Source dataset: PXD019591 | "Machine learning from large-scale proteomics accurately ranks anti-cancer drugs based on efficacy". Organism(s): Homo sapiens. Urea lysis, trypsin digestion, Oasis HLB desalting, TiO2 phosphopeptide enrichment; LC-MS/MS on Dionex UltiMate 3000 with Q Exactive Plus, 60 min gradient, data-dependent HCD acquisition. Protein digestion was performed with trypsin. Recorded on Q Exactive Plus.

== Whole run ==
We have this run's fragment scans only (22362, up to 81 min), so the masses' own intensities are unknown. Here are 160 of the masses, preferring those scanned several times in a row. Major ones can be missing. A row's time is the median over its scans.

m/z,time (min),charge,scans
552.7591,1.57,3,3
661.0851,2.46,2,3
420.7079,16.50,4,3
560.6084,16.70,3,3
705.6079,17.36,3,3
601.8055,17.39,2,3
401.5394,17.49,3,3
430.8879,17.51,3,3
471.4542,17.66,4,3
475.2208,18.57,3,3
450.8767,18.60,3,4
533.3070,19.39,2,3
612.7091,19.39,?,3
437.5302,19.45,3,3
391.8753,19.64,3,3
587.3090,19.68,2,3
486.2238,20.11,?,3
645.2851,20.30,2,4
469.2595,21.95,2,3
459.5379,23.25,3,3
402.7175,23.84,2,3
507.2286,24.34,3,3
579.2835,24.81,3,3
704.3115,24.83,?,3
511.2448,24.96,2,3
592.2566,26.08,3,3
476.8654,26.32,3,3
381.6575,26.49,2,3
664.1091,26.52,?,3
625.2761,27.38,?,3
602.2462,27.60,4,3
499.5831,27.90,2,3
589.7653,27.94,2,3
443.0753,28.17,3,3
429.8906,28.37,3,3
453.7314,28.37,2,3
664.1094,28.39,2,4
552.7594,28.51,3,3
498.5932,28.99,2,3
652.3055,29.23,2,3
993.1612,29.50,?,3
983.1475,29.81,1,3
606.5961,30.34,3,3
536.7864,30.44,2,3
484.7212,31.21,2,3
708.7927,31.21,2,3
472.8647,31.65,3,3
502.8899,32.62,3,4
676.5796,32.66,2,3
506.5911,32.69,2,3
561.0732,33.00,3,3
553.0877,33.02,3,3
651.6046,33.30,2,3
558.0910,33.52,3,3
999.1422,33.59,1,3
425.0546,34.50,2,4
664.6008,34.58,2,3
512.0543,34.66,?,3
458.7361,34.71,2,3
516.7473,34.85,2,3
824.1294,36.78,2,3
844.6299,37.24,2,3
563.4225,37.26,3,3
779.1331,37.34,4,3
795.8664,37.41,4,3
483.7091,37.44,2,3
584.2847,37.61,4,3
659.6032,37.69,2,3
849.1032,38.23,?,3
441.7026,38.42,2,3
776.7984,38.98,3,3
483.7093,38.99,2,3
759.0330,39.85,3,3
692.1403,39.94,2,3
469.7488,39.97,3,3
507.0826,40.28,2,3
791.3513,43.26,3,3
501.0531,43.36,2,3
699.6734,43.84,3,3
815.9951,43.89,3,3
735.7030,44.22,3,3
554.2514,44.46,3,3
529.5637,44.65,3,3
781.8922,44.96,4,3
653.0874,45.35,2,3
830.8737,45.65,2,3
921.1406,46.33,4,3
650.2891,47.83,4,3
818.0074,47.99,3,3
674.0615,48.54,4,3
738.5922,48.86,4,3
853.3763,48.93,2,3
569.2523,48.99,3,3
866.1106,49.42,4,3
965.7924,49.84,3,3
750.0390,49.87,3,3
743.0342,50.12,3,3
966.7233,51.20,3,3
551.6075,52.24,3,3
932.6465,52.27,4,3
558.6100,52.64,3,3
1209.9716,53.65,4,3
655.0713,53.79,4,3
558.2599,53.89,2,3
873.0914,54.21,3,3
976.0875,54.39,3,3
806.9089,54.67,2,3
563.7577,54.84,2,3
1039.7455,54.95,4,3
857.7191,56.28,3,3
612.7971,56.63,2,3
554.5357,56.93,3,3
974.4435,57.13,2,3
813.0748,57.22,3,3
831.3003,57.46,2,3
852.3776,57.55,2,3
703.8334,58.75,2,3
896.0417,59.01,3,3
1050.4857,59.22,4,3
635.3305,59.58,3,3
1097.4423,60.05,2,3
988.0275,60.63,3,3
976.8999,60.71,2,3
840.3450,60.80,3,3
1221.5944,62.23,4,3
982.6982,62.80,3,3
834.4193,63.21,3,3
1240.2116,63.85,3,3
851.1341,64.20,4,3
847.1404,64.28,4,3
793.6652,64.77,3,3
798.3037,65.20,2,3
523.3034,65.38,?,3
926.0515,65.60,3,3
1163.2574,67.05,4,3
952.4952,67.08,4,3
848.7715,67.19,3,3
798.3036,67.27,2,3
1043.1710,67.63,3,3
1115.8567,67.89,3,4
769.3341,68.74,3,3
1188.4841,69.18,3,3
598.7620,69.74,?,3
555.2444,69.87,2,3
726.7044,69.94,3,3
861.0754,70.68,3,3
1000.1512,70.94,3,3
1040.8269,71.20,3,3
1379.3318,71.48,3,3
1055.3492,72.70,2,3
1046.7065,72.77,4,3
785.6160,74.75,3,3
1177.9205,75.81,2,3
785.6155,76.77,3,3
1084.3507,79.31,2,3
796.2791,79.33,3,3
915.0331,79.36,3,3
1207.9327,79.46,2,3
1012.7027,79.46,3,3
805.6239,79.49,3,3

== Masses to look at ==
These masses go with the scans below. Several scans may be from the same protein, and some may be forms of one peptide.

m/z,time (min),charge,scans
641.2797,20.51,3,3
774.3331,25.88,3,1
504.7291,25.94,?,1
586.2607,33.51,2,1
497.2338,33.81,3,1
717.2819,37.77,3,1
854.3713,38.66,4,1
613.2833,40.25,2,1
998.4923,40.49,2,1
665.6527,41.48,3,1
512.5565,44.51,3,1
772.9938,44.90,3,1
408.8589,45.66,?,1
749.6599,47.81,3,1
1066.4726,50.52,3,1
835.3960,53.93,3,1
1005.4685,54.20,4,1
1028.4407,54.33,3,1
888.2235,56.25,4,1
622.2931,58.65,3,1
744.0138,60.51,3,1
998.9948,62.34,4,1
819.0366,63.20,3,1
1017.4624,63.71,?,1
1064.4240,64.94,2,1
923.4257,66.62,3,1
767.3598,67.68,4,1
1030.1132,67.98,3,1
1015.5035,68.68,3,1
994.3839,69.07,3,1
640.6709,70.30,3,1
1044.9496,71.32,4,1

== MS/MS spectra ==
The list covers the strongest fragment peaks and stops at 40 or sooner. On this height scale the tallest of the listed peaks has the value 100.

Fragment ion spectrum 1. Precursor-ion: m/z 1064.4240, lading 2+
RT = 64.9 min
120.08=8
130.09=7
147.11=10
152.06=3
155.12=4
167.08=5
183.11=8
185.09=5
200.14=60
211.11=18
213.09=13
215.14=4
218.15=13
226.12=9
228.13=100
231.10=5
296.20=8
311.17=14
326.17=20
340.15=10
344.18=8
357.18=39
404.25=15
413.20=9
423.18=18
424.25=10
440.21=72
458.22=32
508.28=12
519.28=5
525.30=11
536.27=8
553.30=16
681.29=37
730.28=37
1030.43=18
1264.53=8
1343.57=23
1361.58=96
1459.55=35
Labelled peaks: y1 +K 147.11, y2 +A 218.15, y4 +SV 404.25, y5 +D 519.28, b2 +NL 228.13, b3 +E 357.18, b4 +T 458.22, y1-NH3 130.09, y13-H3PO4 1459.55, y13-H3PO4(2+) 730.28, b2-NH3 211.11, b3-NH3 340.15, b4-H2O 440.21, b5-H2O 553.30, a2 200.14, int ET-H2O 213.09, int TL 215.14, int ET 231.10, int LET-H2O 326.17, int LET 344.18, imm(F) 120.08
Suggested sequence: NLETLPS[Phospho]FSS[Phospho]DEEDSVAK
Assignment confidence: uncertain
Could also be: NLETLPS[Phospho]FS[Phospho]SDEEDSVAK - outside chance; NLETLPSFS[Phospho]S[Phospho]DEEDSVAK - outside chance
Source protein: Proline-rich protein 12 (PRR12, Q9ULL5)

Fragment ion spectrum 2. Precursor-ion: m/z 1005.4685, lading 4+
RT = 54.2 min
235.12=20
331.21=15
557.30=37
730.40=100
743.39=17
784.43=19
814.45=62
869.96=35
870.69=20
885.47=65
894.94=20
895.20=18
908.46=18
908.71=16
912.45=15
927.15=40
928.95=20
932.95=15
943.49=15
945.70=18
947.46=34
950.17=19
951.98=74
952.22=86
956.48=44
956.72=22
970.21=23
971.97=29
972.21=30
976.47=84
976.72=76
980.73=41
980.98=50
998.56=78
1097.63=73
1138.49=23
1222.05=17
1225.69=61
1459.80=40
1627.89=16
Labelled peaks: y3 +GVR 331.21, y5 +PE 557.30, y7 +NL 784.43, y8 +T 885.47, y9 +I 998.56, y10 +V 1097.63, y11 +Q 1225.69, y13 +PH 1459.80, y13(2+) 730.40, y15 +PA 1627.89, y15(2+) 814.45, y24(3+) 927.15, y16-NH3(2+) 869.96, p-H3PO4(4+) 980.98, int PH 235.12
Suggested sequence: SSTS[Phospho]PC[Carbamidomethyl]GTSKS[Phospho]PNREWEVLQPAPHQVITNLPEGVR
Assignment confidence: outside chance
Could also be: S[Phospho]STS[Phospho]PC[Carbamidomethyl]GTSKSPNREWEVLQPAPHQVITNLPEGVR - outside chance; S[Phospho]STSPC[Carbamidomethyl]GTSKS[Phospho]PNREWEVLQPAPHQVITNLPEGVR - outside chance; SS[Phospho]TS[Phospho]PC[Carbamidomethyl]GTSKSPNREWEVLQPAPHQVITNLPEGVR - outside chance
Source protein: Nuclear receptor corepressor 1 (NCOR1, O75376), if the peptide is right

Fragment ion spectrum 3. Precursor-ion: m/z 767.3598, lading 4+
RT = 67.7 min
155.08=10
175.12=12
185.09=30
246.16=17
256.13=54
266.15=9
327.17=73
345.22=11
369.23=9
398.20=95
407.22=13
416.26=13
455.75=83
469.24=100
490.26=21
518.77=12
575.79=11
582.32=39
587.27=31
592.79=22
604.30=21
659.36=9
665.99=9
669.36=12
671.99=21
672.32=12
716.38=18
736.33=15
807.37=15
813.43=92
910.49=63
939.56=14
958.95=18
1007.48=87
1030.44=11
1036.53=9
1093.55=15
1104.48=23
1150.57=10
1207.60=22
Labelled peaks: y1 +R 175.12, y2 +A 246.16, y3 +V 345.22, y4 +A 416.26, y6 +GW 659.36, y7 +G 716.38, y8 +P 813.43, y8(2+) 407.22, y9 +P 910.49, y9(2+) 455.75, b2 +[Acetyl]-AA 185.09, b3 +A 256.13, b4 +A 327.17, b5 +A 398.20, b6 +A 469.24, b7 +L 582.32, b8 +S 669.36, y10-H3PO4(2+) 490.26, y11-H3PO4 1036.53, y11-H3PO4(2+) 518.77, y12-H3PO4 1093.55, y13-H3PO4 1150.57, y13-H3PO4(2+) 575.79, y14-H3PO4 1207.60, y14-H3PO4(2+) 604.30, y25-H3PO4(2+) 958.95, y26-H3PO4(2+) 1007.48, int PG 155.08, int PPA 266.15
Suggested sequence: [Acetyl]-AAAAAALSGAGTPPAGGGAGGGGAGGGGS[Phospho]PPGGWAVAR
Assignment confidence: secure
Source protein: Forkhead box protein K2 (FOXK2, Q01167)

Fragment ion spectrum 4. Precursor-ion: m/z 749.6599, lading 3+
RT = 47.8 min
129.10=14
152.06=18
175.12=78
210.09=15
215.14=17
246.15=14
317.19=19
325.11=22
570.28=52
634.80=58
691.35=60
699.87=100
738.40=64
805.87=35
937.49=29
Labelled peaks: y1 +R 175.12, y2 +A 246.15, y3 +A 317.19, y7 738.40, y9 +AQ 937.49, y11(2+) +SD 570.28, y12(2+) +E 634.80, y13(2+) +L 691.35, y15(2+) +DN 805.87
Suggested sequence: [Gln->pyro-Glu]-QSLS[Phospho]SADNLESDAQGHQVAAR
Assignment confidence: uncertain
Could also be: [Gln->pyro-Glu]-QS[Phospho]LSSADNLESDAQGHQVAAR - outside chance; [Gln->pyro-Glu]-QSLSS[Phospho]ADNLESDAQGHQVAAR - outside chance
Source protein: Brefeldin A-inhibited guanine nucleotide-exchange protein 2 (ARFGEF2, Q9Y6D5)

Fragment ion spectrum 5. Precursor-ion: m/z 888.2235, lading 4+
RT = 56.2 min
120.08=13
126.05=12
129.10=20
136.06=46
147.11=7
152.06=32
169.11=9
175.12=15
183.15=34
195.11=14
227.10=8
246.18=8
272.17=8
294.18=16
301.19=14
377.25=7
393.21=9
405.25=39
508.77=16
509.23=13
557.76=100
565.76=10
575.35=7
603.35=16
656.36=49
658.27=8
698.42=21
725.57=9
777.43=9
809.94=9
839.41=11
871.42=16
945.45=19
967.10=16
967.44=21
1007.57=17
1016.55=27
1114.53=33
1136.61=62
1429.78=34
Labelled peaks: y1 +K 147.11, y2 +V 246.18, y6 656.36, y9(2+) +PPS[Phospho] 509.23, y10 +P 1114.53, y10(2+) 557.76, b10 1007.57, b11 +E 1136.61, b14 +PPV 1429.78, y1-H2O 129.10, y10-H3PO4 1016.55, y10-H3PO4(2+) 508.77, y16-H3PO4(2+) 809.94, int PP 195.11, int EP 227.10, int PPV 294.18, int PPPT 393.21, int PPPL 405.25, int PLPPPT 603.35
Suggested sequence: KAQHLSATVAEPPVPPPLPPPTPLPPPS[Phospho]PPSEVK
Assignment confidence: probable
Source protein: Zinc finger protein 526 (ZNF526, Q8TF50)

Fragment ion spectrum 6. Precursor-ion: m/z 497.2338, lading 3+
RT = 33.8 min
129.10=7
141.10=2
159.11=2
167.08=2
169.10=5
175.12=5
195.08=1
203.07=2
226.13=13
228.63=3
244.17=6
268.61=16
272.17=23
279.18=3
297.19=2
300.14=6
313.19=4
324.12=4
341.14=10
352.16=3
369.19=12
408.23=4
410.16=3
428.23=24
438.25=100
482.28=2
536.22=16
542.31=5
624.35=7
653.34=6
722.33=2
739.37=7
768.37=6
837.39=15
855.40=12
Labelled peaks: y1 +R 175.12, y2 +P 272.17, y4 +PS[Phospho] 536.22, y4(2+) 268.61, b3 +KPA 297.19, b4 +M 428.23, b6 +PQ 653.34, b7 +D 768.37, b8 +S 855.40, y4-H3PO4 438.25, y6-H3PO4 624.35, y7-H3PO4 739.37, b3-H2O 279.18, b8-H2O 837.39, int PA-CO 141.10, int PA 169.10, int DS 203.07, int PAM 300.14, int PQD 341.14
Suggested sequence: KPAMPQDSVPS[Phospho]PR
Assignment confidence: secure
Source protein: ATP-citrate synthase (ACLY, P53396)

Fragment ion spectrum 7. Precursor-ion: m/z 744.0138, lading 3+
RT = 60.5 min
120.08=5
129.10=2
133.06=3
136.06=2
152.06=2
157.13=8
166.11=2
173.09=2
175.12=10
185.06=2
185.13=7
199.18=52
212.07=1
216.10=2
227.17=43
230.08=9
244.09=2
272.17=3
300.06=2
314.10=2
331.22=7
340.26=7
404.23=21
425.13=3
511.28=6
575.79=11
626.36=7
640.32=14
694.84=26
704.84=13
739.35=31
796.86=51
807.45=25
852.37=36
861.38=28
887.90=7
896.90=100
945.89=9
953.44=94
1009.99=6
Labelled peaks: y1 +R 175.12, y2 +R 331.22, y2(2+) 166.11, y6 807.45, y6(2+) 404.23, y8(2+) +VD 511.28, y9(2+) +E 575.79, y10(2+) +E 640.32, y11(2+) +E 704.84, y15(2+) 945.89, b2 +LL 227.17, b3 +L 340.26, y12-H3PO4(2+) 739.35, y13-H3PO4(2+) 796.86, y14-H3PO4(2+) 861.38, y15-H3PO4(2+) 896.90, y16-H3PO4(2+) 953.44, y17-H3PO4(2+) 1009.99, a2 199.18, int LA-CO 157.13, int LA 185.13, imm(F) 120.08
Suggested sequence: LLLAEDS[Phospho]EEEVDFLSERR
Assignment confidence: secure
Source protein: Mediator of DNA damage checkpoint protein 1 (MDC1, Q14676)

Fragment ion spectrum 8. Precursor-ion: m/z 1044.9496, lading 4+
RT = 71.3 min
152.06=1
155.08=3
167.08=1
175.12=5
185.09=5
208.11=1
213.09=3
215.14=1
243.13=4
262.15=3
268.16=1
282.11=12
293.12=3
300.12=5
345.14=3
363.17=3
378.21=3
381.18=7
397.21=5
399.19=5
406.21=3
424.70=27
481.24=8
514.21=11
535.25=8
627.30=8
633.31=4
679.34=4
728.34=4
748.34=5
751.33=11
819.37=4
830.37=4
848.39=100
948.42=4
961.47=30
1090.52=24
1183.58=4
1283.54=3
Labelled peaks: y1 +R 175.12, y2 +S 262.15, y6 751.33, y7 +P 848.39, y7(2+) 424.70, y8 +L 961.47, y8(2+) 481.24, y9 +E 1090.52, y12(2+) +PGL 679.34, b2 +DP 213.09, b3 +S 300.12, b4 +V 399.19, b5 +D 514.21, b6 +I 627.30, b7 +T 728.34, b11 1183.58, b22(2+) 1283.54, y7-H2O 830.37, b3-H2O 282.11, b4-H2O 381.18, a2 185.09, int PG 155.08, int IT 215.14, int LE 243.13, int PGL 268.16, int TQD 345.14, int PGLE 397.21
Suggested sequence: DPSVDITQDLVDESEEERFDDMSS[Phospho]PGLELPSC[Carbamidomethyl]ELSR
Assignment confidence: favoured
Could also be: DPSVDITQDLVDESEEERFDDMS[Phospho]SPGLELPSC[Carbamidomethyl]ELSR - outside chance; DPSVDITQDLVDES[Phospho]EEERFDDMSSPGLELPSC[Carbamidomethyl]ELSR - outside chance
Source protein: Serine/threonine-protein phosphatase 4 regulatory subunit 3A (PPP4R3A, Q6IN85)

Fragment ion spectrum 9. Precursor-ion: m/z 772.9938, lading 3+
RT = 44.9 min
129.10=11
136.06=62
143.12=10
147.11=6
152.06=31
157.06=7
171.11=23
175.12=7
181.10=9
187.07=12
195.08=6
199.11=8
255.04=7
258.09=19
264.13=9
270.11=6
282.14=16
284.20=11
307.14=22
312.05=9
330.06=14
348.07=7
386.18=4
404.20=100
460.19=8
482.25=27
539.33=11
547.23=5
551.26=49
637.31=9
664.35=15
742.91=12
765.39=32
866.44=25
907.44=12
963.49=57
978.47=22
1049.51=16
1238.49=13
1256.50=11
Labelled peaks: y1 +K 147.11, y2 +C[Carbamidomethyl] 307.14, y3 +P 404.20, y4 +F 551.26, y5 +I 664.35, y6 +T 765.39, y7 +T 866.44, y8 +P 963.49, y8(2+) 482.25, b2 +SS[Phospho] 255.04, y1-H2O 129.10, y3-H2O 386.18, b2-H3PO4 157.06, b13-H3PO4 1256.50, int PT-CO 171.11, int PT-H2O 181.10, int GE 187.07, int PT 199.11, int PC[Carbamidomethyl] 258.09
Suggested sequence: SS[Phospho]PSHSTTSGETDPTTIFPC[Carbamidomethyl]K
Assignment confidence: favoured
Could also be: S[Phospho]SPSHSTTSGETDPTTIFPC[Carbamidomethyl]K - outside chance
Source protein: Transcriptional-regulating factor 1 (TRERF1, Q96PN7), if the peptide is right

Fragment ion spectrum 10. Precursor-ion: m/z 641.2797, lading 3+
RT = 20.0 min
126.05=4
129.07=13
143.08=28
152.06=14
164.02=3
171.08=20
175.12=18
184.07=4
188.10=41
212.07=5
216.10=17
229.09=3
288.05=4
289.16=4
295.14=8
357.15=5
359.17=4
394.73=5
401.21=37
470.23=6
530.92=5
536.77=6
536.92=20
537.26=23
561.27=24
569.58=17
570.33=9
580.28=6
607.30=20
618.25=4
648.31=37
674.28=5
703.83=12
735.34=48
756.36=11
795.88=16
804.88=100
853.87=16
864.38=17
Labelled peaks: none
Suggested sequence: no confident match

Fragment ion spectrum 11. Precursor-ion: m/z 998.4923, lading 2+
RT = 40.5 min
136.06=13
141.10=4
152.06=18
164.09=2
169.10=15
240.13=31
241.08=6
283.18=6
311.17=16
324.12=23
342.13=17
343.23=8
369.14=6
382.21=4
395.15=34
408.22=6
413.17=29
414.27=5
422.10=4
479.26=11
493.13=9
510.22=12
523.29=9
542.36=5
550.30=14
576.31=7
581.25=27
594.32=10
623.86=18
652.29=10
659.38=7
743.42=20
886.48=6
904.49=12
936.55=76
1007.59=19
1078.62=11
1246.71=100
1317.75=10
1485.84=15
Labelled peaks: y3 +PVK 343.23, y4 +A 414.27, y5 +K 542.36, y9 936.55, y10 +A 1007.59, y11 +A 1078.62, y13 +PA 1246.71, y13(2+) 623.86, y14 +A 1317.75, y14(2+) 659.38, y16 +PA 1485.84, y16(2+) 743.42, b2-H3PO4 241.08, b3-H3PO4 342.13, b3-H2O 422.10, b4-H3PO4 413.17, b4-H2O 493.13, b5-H3PO4 510.22, b6-H3PO4 581.25, b7-H3PO4 652.29, int AP-CO 141.10, int AP 169.10, int APA 240.13, int APAA 311.17, int PAAPA 408.22, int PAAPAA 479.26, int PPAEK 523.29, int PPAEKA 594.32
Suggested sequence: [Acetyl]-S[Phospho]ETAPAAPAAAPPAEKAPVK
Assignment confidence: probable
Source protein: Histone H1.2 (H1-2, P16403)

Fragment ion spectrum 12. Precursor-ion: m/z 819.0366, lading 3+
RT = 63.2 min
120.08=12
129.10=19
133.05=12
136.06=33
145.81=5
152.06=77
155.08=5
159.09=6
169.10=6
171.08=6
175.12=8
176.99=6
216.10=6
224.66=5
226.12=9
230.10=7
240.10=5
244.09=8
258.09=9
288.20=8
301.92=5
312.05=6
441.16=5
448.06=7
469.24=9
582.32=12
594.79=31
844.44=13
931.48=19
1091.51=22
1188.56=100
Labelled peaks: y1 +R 175.12, y2 +L 288.20, y8 844.44, y9 +S 931.48, y10 +C[Carbamidomethyl] 1091.51, y11 +P 1188.56, y11(2+) 594.79, b6-H3PO4 469.24, b7-H3PO4 582.32, int SAG 216.10, int PC[Carbamidomethyl]-CO 230.10, int EN 244.09, int PC[Carbamidomethyl] 258.09
Suggested sequence: S[Phospho]LSAGAIENAC[Carbamidomethyl]LPC[Carbamidomethyl]SGGALEELR
Assignment confidence: uncertain
Could also be: SLS[Phospho]AGAIENAC[Carbamidomethyl]LPC[Carbamidomethyl]SGGALEELR - outside chance
Source protein: Centrosomal protein of 152 kDa (CEP152, O94986)

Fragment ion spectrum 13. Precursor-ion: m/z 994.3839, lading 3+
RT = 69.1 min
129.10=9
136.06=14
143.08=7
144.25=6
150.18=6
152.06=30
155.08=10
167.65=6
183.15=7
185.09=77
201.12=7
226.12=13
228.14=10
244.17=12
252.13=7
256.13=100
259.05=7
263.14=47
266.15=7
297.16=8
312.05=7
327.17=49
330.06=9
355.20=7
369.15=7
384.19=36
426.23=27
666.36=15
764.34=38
Labelled peaks: none
Suggested sequence: unassigned

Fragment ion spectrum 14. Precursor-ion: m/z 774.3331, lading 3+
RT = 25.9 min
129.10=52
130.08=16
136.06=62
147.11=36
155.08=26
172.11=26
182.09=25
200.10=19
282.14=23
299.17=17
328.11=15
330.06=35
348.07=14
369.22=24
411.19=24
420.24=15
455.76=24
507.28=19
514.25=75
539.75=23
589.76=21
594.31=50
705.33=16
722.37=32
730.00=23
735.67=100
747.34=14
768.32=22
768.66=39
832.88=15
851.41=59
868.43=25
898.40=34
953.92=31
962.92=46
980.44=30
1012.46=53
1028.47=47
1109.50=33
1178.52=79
Labelled peaks: none
Suggested sequence: unassigned

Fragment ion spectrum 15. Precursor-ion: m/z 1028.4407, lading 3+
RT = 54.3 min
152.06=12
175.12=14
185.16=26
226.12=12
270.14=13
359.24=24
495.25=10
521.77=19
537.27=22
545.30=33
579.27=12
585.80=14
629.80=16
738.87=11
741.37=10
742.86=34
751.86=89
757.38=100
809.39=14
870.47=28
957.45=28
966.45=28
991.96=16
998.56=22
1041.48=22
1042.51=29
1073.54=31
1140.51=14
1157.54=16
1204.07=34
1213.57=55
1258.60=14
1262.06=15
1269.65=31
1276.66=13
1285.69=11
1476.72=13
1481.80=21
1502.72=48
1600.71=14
Labelled peaks: y1 +R 175.12, y3 +LA 359.24, y5 +AD 545.30, y7 +PD 757.38, y8 +L 870.47, y9 +K 998.56, y11 +YD 1276.66, y13 +AE 1476.72, y13(2+) 738.87, y18-H3PO4(2+) 966.45, b3-H2O 270.14, int PGA 226.12
Suggested sequence: LSSSS[Phospho]PGATVSPS[Phospho]SSDAEYDKLPDADLAR
Assignment confidence: outside chance
Could also be: LSSSSPGATVS[Phospho]PS[Phospho]SSDAEYDKLPDADLAR - outside chance; LSSSS[Phospho]PGATVSPSS[Phospho]SDAEYDKLPDADLAR - outside chance; LSSSSPGATVS[Phospho]PSS[Phospho]SDAEYDKLPDADLAR - outside chance
Source protein: Nuclear receptor coactivator 7 (NCOA7, Q8NI08), if the peptide is right

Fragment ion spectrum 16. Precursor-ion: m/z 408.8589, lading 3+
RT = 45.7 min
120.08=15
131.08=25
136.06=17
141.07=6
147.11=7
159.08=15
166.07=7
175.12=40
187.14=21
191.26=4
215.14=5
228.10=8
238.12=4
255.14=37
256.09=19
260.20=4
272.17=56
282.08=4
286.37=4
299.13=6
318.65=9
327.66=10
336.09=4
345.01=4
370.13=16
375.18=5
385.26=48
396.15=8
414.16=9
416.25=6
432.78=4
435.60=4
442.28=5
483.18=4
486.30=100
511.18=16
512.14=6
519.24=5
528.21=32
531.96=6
Labelled peaks: y1 +R 175.12, y2 +P 272.17, y3 +L 385.26, y4 +T 486.30, b2 +SA 159.08, b5 +S[Phospho]AD 512.14, y2-NH3 255.14, b2-H2O 141.07, b3-H3PO4 228.10, b4-H3PO4 299.13, b5-H3PO4 414.16, b6-H3PO4 528.21, a2 131.08, int LT-CO 187.14, int LT 215.14
Suggested sequence: SAS[Phospho]ADNLTLPR
Assignment confidence: favoured
Could also be: S[Phospho]ASADNLTLPR - outside chance
Source protein: Cyclin-Y (CCNY, Q8ND76)

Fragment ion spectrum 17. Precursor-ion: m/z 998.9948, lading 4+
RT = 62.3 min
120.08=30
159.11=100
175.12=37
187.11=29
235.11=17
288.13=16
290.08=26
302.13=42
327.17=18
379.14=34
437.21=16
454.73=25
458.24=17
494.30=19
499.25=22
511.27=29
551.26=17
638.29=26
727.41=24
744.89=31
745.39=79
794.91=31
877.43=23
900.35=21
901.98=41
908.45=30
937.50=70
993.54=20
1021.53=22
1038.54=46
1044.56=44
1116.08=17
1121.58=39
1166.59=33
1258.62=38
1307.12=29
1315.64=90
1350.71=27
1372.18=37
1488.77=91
Labelled peaks: y1 +R 175.12, y4 +GPE 458.24, y7 +GVL 727.41, y10 +SSH 1038.54, y11 +Q 1166.59, y13 +AL 1350.71, y15(2+) +HT 794.91, y17(2+) +TL 901.98, y18(2+) +A 937.50, y20(2+) +TL 1044.56, b5 499.25, y24-H3PO4(2+) 1258.62, y25-H3PO4(2+) 1315.64, y26-H3PO4(2+) 1372.18, b9-H2O 908.45, b10-H2O 1021.53, int PTQ 327.17
Suggested sequence: APTQTPTQTIILNS[Phospho]DDETLATLHTALQSSHGVLGPER
Assignment confidence: uncertain
Could also be: APTQTPT[Phospho]QTIILNSDDETLATLHTALQSSHGVLGPER - outside chance; APTQT[Phospho]PTQTIILNSDDETLATLHTALQSSHGVLGPER - outside chance; APTQTPTQT[Phospho]IILNSDDETLATLHTALQSSHGVLGPER - outside chance
Source protein: Zinc finger protein 335 (ZNF335, Q9H4Z2)

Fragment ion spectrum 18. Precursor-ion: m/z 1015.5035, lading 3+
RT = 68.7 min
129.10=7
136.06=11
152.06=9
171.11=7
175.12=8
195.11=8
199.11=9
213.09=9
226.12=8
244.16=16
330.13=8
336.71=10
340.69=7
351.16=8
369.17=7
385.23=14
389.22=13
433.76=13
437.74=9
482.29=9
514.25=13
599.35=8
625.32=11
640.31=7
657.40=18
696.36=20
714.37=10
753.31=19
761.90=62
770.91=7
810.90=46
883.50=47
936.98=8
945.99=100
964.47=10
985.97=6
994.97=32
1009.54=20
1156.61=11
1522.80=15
Labelled peaks: y1 +R 175.12, y7 657.40, y9 +PE 883.50, y16(2+) 810.90, y20(2+) 994.97, b5 514.25, b7 +LS 714.37, y11-H3PO4 1009.54, y12-H3PO4 1156.61, y16-H3PO4 1522.80, y16-H3PO4(2+) 761.90, y20-H3PO4(2+) 945.99, y20-H2O(2+) 985.97, b7-H2O 696.36, int PP 195.11, int EEA 330.13, int PPSS 369.17
Suggested sequence: ALEEALSIQTPPSSPPTAFGS[Phospho]PEGAGALLR
Assignment confidence: probable
Source protein: TNFAIP3-interacting protein 1 (TNIP1, Q15025)

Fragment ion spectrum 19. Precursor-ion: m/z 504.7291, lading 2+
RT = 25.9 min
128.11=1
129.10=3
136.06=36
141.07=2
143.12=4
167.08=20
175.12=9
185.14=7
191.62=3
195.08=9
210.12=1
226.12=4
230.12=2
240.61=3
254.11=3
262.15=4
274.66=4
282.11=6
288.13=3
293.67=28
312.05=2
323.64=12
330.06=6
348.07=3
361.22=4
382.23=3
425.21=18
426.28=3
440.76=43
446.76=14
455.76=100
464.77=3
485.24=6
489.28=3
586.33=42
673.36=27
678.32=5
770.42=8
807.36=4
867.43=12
Labelled peaks: y1 +R 175.12, y4 +TNV 489.28, y6 +PS 673.36, y7 +P 770.42, b2-H3PO4 141.07
Suggested sequence: S[Phospho]APPSTNVR
Assignment confidence: uncertain
Could also be: S[Phospho]APSPTNVR - outside chance
Source protein: Regulator of G-protein signaling protein-like (RGSL1, A5PLK6), if the peptide is right

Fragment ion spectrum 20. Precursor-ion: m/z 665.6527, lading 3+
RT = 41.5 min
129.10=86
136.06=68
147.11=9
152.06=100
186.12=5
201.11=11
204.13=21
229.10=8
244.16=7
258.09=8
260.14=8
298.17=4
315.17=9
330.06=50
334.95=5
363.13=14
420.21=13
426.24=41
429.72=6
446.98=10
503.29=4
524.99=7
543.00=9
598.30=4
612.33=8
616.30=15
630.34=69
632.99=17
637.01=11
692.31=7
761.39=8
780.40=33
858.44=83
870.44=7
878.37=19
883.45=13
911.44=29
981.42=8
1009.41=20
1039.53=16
Labelled peaks: y1 +K 147.11, y2 +G 204.13, y4 +SE 420.21, y6 +PL 630.34, y7 +M 761.39, y8 +P 858.44, y8(2+) 429.72, b6 692.31, b8 +GE 878.37, b9 +M 1009.41, y1-H2O 129.10, y2-H2O 186.12, y3-H2O 315.17, y6-H2O 612.33, b4-H3PO4 426.24, b8-H3PO4 780.40, b9-H3PO4 911.44, b10-H3PO4 1039.53, a9 981.42, p-H3PO4(3+) 632.99, int PM-CO 201.11, int PM 229.10, int MK 260.14, int PLS 298.17
Suggested sequence: SRLS[Phospho]PAGEMKPMPLSEGK
Assignment confidence: probable
Could also be: S[Phospho]RLSPAGEMKPMPLSEGK - outside chance
Source protein: Bcl-2-like protein 13 (BCL2L13, Q9BXK5)

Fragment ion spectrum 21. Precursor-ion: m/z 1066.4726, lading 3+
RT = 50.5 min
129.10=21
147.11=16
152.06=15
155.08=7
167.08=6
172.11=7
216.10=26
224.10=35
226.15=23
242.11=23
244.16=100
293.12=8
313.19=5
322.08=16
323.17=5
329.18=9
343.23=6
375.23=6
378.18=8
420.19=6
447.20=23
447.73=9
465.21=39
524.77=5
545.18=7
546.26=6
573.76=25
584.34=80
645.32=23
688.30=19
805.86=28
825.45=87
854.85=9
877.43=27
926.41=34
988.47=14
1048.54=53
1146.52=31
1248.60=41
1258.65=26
Labelled peaks: y1 +K 147.11, y2 +P 244.16, y3 +V 343.23, y6 +PGS 584.34, y9 +PGS 825.45, y12 +PGS[Phospho] 1146.52, y12(2+) 573.76, y18(2+) 854.85, b2 +TN 216.10, b3 +L 329.18, b6 +TSQ 645.32, b12 1248.60, y1-H2O 129.10, y2-H2O 226.15, y10-H3PO4(2+) 447.73, y12-H3PO4 1048.54, y12-H3PO4(2+) 524.77, y18-H3PO4(2+) 805.86, y21-H3PO4(2+) 926.41, int PG 155.08, int PGS-H2O 224.10, int PGS 242.11, int PGS[Phospho] 322.08
Suggested sequence: TNLTSQSSTTNLPGSPGS[Phospho]PGSPGS[Phospho]PGSPGSVPK
Assignment confidence: favoured
Could also be: TNLTSQSSTTNLPGSPGSPGS[Phospho]PGS[Phospho]PGSPGSVPK - outside chance
Source protein: Serine/threonine-protein phosphatase 4 regulatory subunit 3A (PPP4R3A, Q6IN85)

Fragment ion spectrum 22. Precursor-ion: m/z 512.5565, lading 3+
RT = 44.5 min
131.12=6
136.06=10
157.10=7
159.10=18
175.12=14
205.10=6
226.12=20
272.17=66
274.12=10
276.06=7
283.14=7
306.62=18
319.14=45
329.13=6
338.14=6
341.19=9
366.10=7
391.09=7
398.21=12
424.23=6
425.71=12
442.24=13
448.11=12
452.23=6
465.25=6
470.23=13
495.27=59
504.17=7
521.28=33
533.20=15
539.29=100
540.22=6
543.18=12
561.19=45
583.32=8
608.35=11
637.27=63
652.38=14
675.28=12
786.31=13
Labelled peaks: y1 +R 175.12, y2 +P 272.17, y4 +TS[Phospho] 540.22, y5 +P 637.27, y5(2+) 319.14, b2 +LC[Carbamidomethyl] 274.12, b4 +DD 504.17, b5 +G 561.19, b7 +PQ 786.31, y3-H3PO4 341.19, y4-H3PO4 442.24, y5-H3PO4 539.29, y6-H3PO4 652.38, b5-H2O 543.18, a5 533.20, int PQ 226.12, int C[Carbamidomethyl]D 276.06, int GPQ 283.14, int PTS[Phospho] 366.10, int C[Carbamidomethyl]DD 391.09, int C[Carbamidomethyl]DDG 448.11
Suggested sequence: LC[Carbamidomethyl]DDGPQLPTS[Phospho]PR
Assignment confidence: secure
Source protein: Vinexin (SORBS3, O60504)

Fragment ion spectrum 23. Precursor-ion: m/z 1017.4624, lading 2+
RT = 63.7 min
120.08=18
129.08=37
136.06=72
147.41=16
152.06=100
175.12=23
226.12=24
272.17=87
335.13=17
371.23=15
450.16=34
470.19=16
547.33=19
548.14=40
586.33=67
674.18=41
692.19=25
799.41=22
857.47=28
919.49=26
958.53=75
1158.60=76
Labelled peaks: y1 +R 175.12, y2 +P 272.17, y3 +V 371.23, y5 +SQ 586.33, y8 +SAI 857.47, y9 +T 958.53, y11 +AE 1158.60, b5 548.14, b7 +SG 692.19, b4-H3PO4 335.13, b5-H3PO4 450.16, b7-H2O 674.18
Suggested sequence: [Gln->pyro-Glu]-QPS[Phospho]GDSGLAAETSAISQVPR
Assignment confidence: probable
Source protein: Isoform 2 of B-cell CLL/lymphoma 7 protein family member A (BCL7A, Q4VC05-2)

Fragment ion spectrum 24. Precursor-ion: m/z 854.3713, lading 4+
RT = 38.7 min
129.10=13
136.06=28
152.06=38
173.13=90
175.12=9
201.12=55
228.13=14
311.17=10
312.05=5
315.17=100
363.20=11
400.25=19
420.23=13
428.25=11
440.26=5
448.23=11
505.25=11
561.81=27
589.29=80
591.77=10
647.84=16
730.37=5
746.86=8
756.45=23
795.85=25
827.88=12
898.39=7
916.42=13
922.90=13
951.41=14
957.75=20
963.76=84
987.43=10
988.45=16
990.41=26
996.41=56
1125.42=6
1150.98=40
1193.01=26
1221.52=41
Labelled peaks: y1 +R 175.12, y3 +TS 363.20, y5 +PE 589.29, y27(3+) 996.41, b2 +SL 201.12, b3 +N 315.17, b4 +I 428.25, y9-H3PO4 916.42, y10-H2O 1125.42, y16-H3PO4(2+) 827.88, y18-H3PO4(2+) 951.41, y22-H3PO4(2+) 1193.01, y23-H3PO4(2+) 1221.52, a2 173.13, a4 400.25, int LN 228.13, int PVN 311.17, int PVNH 448.23, int PVNHG 505.25
Suggested sequence: SLNIPVNHGPQEESC[Carbamidomethyl]GSSQLHENSGS[Phospho]PETSR
Assignment confidence: favoured
Could also be: SLNIPVNHGPQEESC[Carbamidomethyl]GSSQLHENS[Phospho]GSPETSR - outside chance
Source protein: Receptor-interacting serine/threonine-protein kinase 2 (RIPK2, O43353)

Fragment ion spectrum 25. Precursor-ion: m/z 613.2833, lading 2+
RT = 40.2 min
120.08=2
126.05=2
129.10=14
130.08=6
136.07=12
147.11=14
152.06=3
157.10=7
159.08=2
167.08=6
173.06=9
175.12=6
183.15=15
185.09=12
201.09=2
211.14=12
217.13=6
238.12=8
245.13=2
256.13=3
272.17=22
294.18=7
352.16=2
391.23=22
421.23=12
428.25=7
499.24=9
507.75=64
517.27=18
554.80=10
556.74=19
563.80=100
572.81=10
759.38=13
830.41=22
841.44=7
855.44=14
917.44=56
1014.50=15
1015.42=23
Labelled peaks: y1 +K 147.11, y2 +F 294.18, y3 +P 391.23, y9 1015.42, y10(2+) +P 556.74, b2 +LP 211.14, y1-H2O 129.10, y1-NH3 130.08, y5-H3PO4 517.27, y7-H3PO4 759.38, y8-H3PO4 830.41, y9-H3PO4 917.44, y10-H3PO4 1014.50, y10-H3PO4(2+) 507.75, a2 183.15, int PS-CO 157.10, int SA 159.08, int PS-H2O 167.08, int PS 185.09, int PF-CO 217.13, int PSA-H2O 238.12, int PF 245.13, int PSA 256.13, imm(F) 120.08
Suggested sequence: LPSANQGS[Phospho]PFK
Assignment confidence: secure
Source protein: N-acetyltransferase ESCO2 (ESCO2, Q56NI9)

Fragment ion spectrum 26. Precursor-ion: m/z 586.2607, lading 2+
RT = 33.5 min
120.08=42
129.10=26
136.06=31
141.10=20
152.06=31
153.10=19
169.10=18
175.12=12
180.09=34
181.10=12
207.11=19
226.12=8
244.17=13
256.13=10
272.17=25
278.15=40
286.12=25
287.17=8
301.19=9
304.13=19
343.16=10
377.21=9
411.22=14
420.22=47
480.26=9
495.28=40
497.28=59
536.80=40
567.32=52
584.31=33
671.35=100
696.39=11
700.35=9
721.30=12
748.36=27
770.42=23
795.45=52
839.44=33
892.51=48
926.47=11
Labelled peaks: y1 +R 175.12, y2 +P 272.17, y4 +PQ 497.28, y5 +S 584.31, y6 +S 671.35, y7 +V 770.42, y4-NH3 480.26, y8-H3PO4 839.44, y8-H3PO4(2+) 420.22, y9-H3PO4 926.47, b3-H3PO4 304.13, a2 207.11, int PQ 226.12, imm(F) 120.08
Suggested sequence: FSS[Phospho]VSSPQPR
Assignment confidence: probable
Source protein: NHS-like protein 3 (NHSL3, Q9P206)

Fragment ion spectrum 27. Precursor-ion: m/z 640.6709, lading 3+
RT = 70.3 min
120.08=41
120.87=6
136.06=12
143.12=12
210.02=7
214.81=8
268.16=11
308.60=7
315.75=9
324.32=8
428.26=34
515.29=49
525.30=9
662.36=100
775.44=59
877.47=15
Labelled peaks: y4 428.26, y5 +S 515.29, y6 +F 662.36, y7 +L 775.44, b3 +GLP 268.16, b6 +LGS 525.30, a2 143.12, imm(F) 120.08
Suggested sequence: GLPLGSAVSS[Phospho]PVLFSPVGR
Assignment confidence: favoured
Could also be: GLPLGSAVS[Phospho]SPVLFSPVGR - outside chance
Source protein: Nuclear pore complex protein Nup133 (NUP133, Q8WUM0)

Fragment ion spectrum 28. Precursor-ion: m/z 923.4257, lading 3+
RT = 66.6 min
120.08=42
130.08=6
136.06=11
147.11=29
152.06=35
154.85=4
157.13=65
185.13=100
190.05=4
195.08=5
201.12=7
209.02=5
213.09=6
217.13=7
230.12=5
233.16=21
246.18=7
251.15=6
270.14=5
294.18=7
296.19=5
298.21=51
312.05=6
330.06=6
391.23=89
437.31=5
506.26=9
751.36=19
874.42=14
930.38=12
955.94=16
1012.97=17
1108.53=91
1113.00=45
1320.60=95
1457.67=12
Labelled peaks: y1 +K 147.11, y2 +F 294.18, y3 +P 391.23, y4 +D 506.26, y9 1108.53, y11 +PD 1320.60, y12 +H 1457.67, b2 +AL 185.13, b3 +L 298.21, y1-NH3 130.08, y16-H3PO4(2+) 955.94, y17-H3PO4(2+) 1012.97, a2 157.13, int PD 213.09, int QT 230.12, int LH 251.15, imm(F) 120.08
Suggested sequence: ALLFSNNT[Phospho]QELHPDPFQTEDPFK
Assignment confidence: secure
Source protein: Epidermal growth factor receptor substrate 15-like 1 (EPS15L1, Q9UBC2)

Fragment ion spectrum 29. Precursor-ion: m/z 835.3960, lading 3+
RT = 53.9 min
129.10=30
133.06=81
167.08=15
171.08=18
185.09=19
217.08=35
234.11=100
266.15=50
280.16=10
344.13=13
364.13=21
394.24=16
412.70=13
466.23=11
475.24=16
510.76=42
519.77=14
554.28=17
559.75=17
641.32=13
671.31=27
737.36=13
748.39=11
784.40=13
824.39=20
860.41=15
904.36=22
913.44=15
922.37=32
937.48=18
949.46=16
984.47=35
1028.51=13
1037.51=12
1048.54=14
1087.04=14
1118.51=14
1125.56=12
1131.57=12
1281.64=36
Labelled peaks: y1 +N 133.06, y2 +T 234.11, y6 671.31, y7 +L 784.40, y8 +E 913.44, y9 +A 984.47, y12 +PSI 1281.64, y12(2+) 641.32, b3 +S[Phospho]PV 364.13, b8 922.37, y2-NH3 217.08, y18-H2O(2+) 949.46, b2-H3PO4 167.08, b3-H3PO4 266.15, b4-H3PO4 394.24, b7-H3PO4 737.36, b8-H3PO4 824.39, b8-H2O 904.36, b8-H3PO4(2+) 412.70, b9-H3PO4 937.48, b10-H3PO4(2+) 519.77, b10-H2O(2+) 559.75, b11-H3PO4 1125.56, b20-H3PO4(2+) 1037.51, b21-H3PO4(2+) 1087.04, int SP 185.09, int PMD 344.13
Suggested sequence: S[Phospho]PVKPMDSITSPSIAELHNSVTN
Assignment confidence: secure
Source protein: Zinc finger E-box-binding homeobox 2 (ZEB2, O60315)

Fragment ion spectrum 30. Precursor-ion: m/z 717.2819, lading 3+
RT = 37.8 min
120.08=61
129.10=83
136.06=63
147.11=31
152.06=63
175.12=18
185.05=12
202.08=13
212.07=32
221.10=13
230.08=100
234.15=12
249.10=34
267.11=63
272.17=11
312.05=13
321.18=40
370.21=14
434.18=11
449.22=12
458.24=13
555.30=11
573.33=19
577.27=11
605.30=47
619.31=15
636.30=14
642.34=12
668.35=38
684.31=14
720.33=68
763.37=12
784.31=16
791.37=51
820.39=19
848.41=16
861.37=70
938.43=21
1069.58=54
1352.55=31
Labelled peaks: y1 +K 147.11, y2 +S 234.15, y3 +S 321.18, y4 +H 458.24, y5 +F 605.30, y6 +D 720.33, y7 +A 791.37, y8 +F 938.43, b2 +DN 230.08, y1-H2O 129.10, y12-H2O 1352.55, y16-H3PO4(2+) 861.37, b2-H2O 212.07, a2 202.08, imm(F) 120.08
Suggested sequence: DNTPS[Phospho]GKSDDDFADFHSSK
Assignment confidence: uncertain
Could also be: DNTPSGKS[Phospho]DDDFADFHSSK - uncertain
Source protein: Synergin gamma (SYNRG, Q9UMZ2)

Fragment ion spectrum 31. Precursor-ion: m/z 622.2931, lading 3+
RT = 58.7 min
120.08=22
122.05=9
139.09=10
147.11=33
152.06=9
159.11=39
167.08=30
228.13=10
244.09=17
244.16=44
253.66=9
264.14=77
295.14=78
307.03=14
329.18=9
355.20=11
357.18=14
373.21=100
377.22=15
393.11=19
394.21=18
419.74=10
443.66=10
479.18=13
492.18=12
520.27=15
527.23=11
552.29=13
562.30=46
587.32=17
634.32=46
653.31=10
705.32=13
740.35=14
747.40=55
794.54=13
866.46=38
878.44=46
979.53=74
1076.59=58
Labelled peaks: y1 +K 147.11, y3 +PE 373.21, y4 +F 520.27, y5 +N 634.32, y6 +L 747.40, y7 +M 878.44, b3 +S[Phospho]PQ 393.11, b4 +V 492.18, y3-H2O 355.20, b2-H3PO4 167.08, b3-H3PO4 295.14, b4-H3PO4 394.21, b6-H3PO4 562.30, int QV 228.13, imm(F) 120.08
Suggested sequence: S[Phospho]PQVPAAQQMLNFPEK
Assignment confidence: secure
Source protein: SWI/SNF complex subunit SMARCC1 (SMARCC1, Q92922)

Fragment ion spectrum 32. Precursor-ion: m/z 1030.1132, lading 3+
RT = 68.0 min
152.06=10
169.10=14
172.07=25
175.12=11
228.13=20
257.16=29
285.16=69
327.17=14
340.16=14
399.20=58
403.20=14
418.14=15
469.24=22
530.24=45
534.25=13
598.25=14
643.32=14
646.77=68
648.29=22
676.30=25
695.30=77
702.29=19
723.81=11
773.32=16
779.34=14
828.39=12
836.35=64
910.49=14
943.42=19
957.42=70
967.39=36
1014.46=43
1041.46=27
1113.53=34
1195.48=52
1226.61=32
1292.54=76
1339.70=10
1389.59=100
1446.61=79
Labelled peaks: y1 +R 175.12, y3 +NN 403.20, y4 +M 534.25, y5 +N 648.29, y6 +M 779.34, y7 +G 836.35, y8 +M 967.39, y10 +PM 1195.48, y10(2+) 598.25, y11 +P 1292.54, y11(2+) 646.77, y12 +P 1389.59, y12(2+) 695.30, y13 +G 1446.61, y13(2+) 723.81, y18(2+) 957.42, y20(2+) +PA 1041.46, b2 +[Carbamyl]-GA 172.07, b3 +I 285.16, b4 +N 399.20, b5 +M 530.24, b7 +GD 702.29, b8 +A 773.32, a3 257.16, int PA 169.10, int IN 228.13, int PAGN 340.16, int NMGD 418.14
Suggested sequence: [Carbamyl]-GAINMGDAFSPAPAGNQGPPPMMGMNMNNR
Assignment confidence: probable
Source protein: Paraspeckle component 1 (PSPC1, Q8WXF1)

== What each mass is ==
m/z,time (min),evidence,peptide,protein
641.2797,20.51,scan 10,no label,-
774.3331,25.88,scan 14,no label,-
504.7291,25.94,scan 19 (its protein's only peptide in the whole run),S[Phospho]APPSTNVR (uncertain),"RGSL1, if the peptide is right (rests on one peptide)"
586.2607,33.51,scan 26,FSS[Phospho]VSSPQPR,NHSL3
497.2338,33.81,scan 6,KPAMPQDSVPS[Phospho]PR,ACLY
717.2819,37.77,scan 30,DNTPS[Phospho]GKSDDDFADFHSSK (site uncertain),SYNRG
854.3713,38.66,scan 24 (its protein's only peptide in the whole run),SLNIPVNHGPQEESC[Carbamidomethyl]GSSQLHENSGS[Phospho]PETSR (site uncertain),RIPK2 (rests on one peptide)
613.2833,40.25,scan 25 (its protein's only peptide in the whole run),LPSANQGS[Phospho]PFK,ESCO2 (rests on one peptide)
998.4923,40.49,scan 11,[Acetyl]-S[Phospho]ETAPAAPAAAPPAEKAPVK,H1-2
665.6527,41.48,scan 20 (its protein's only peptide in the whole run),SRLS[Phospho]PAGEMKPMPLSEGK (site uncertain),BCL2L13 (rests on one peptide)
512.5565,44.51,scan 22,LC[Carbamidomethyl]DDGPQLPTS[Phospho]PR,SORBS3
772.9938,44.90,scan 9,SS[Phospho]PSHSTTSGETDPTTIFPC[Carbamidomethyl]K (uncertain),"TRERF1, if the peptide is right"
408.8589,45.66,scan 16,SAS[Phospho]ADNLTLPR (site uncertain),CCNY
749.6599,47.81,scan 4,[Gln->pyro-Glu]-QSLS[Phospho]SADNLESDAQGHQVAAR (site uncertain),ARFGEF2
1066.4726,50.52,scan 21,TNLTSQSSTTNLPGSPGS[Phospho]PGSPGS[Phospho]PGSPGSVPK (site uncertain),PPP4R3A
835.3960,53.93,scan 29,S[Phospho]PVKPMDSITSPSIAELHNSVTN,ZEB2
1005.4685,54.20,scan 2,SSTS[Phospho]PC[Carbamidomethyl]GTSKS[Phospho]PNREWEVLQPAPHQVITNLPEGVR (only a guess),"NCOR1, if the peptide is right"
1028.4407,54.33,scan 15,LSSSS[Phospho]PGATVSPS[Phospho]SSDAEYDKLPDADLAR (only a guess),"NCOA7, if the peptide is right"
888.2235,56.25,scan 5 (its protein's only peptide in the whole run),KAQHLSATVAEPPVPPPLPPPTPLPPPS[Phospho]PPSEVK,ZNF526 (rests on one peptide)
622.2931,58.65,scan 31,S[Phospho]PQVPAAQQMLNFPEK,SMARCC1
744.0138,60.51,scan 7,LLLAEDS[Phospho]EEEVDFLSERR,MDC1
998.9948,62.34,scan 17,APTQTPTQTIILNS[Phospho]DDETLATLHTALQSSHGVLGPER (site uncertain),ZNF335
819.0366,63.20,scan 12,S[Phospho]LSAGAIENAC[Carbamidomethyl]LPC[Carbamidomethyl]SGGALEELR (site uncertain),CEP152
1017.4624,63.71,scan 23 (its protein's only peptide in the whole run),[Gln->pyro-Glu]-QPS[Phospho]GDSGLAAETSAISQVPR,BCL7A (rests on one peptide)
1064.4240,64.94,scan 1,NLETLPS[Phospho]FSS[Phospho]DEEDSVAK (site uncertain),PRR12
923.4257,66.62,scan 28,ALLFSNNT[Phospho]QELHPDPFQTEDPFK,EPS15L1
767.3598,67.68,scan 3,[Acetyl]-AAAAAALSGAGTPPAGGGAGGGGAGGGGS[Phospho]PPGGWAVAR,FOXK2
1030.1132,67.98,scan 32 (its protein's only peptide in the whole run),[Carbamyl]-GAINMGDAFSPAPAGNQGPPPMMGMNMNNR,PSPC1 (rests on one peptide)
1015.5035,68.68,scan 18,ALEEALSIQTPPSSPPTAFGS[Phospho]PEGAGALLR,TNIP1
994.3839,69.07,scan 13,no label,-
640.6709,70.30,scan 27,GLPLGSAVSS[Phospho]PVLFSPVGR (site uncertain),NUP133
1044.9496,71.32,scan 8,DPSVDITQDLVDESEEERFDDMSS[Phospho]PGLELPSC[Carbamidomethyl]ELSR (site uncertain),PPP4R3A

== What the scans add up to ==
- Scans 8 and 21: 2 peptides of Serine/threonine-protein phosphatase 4 regulatory subunit 3A (PPP4R3A, Q6IN85). These scans cover residues 104-139 and 754-786 of its 833 residues.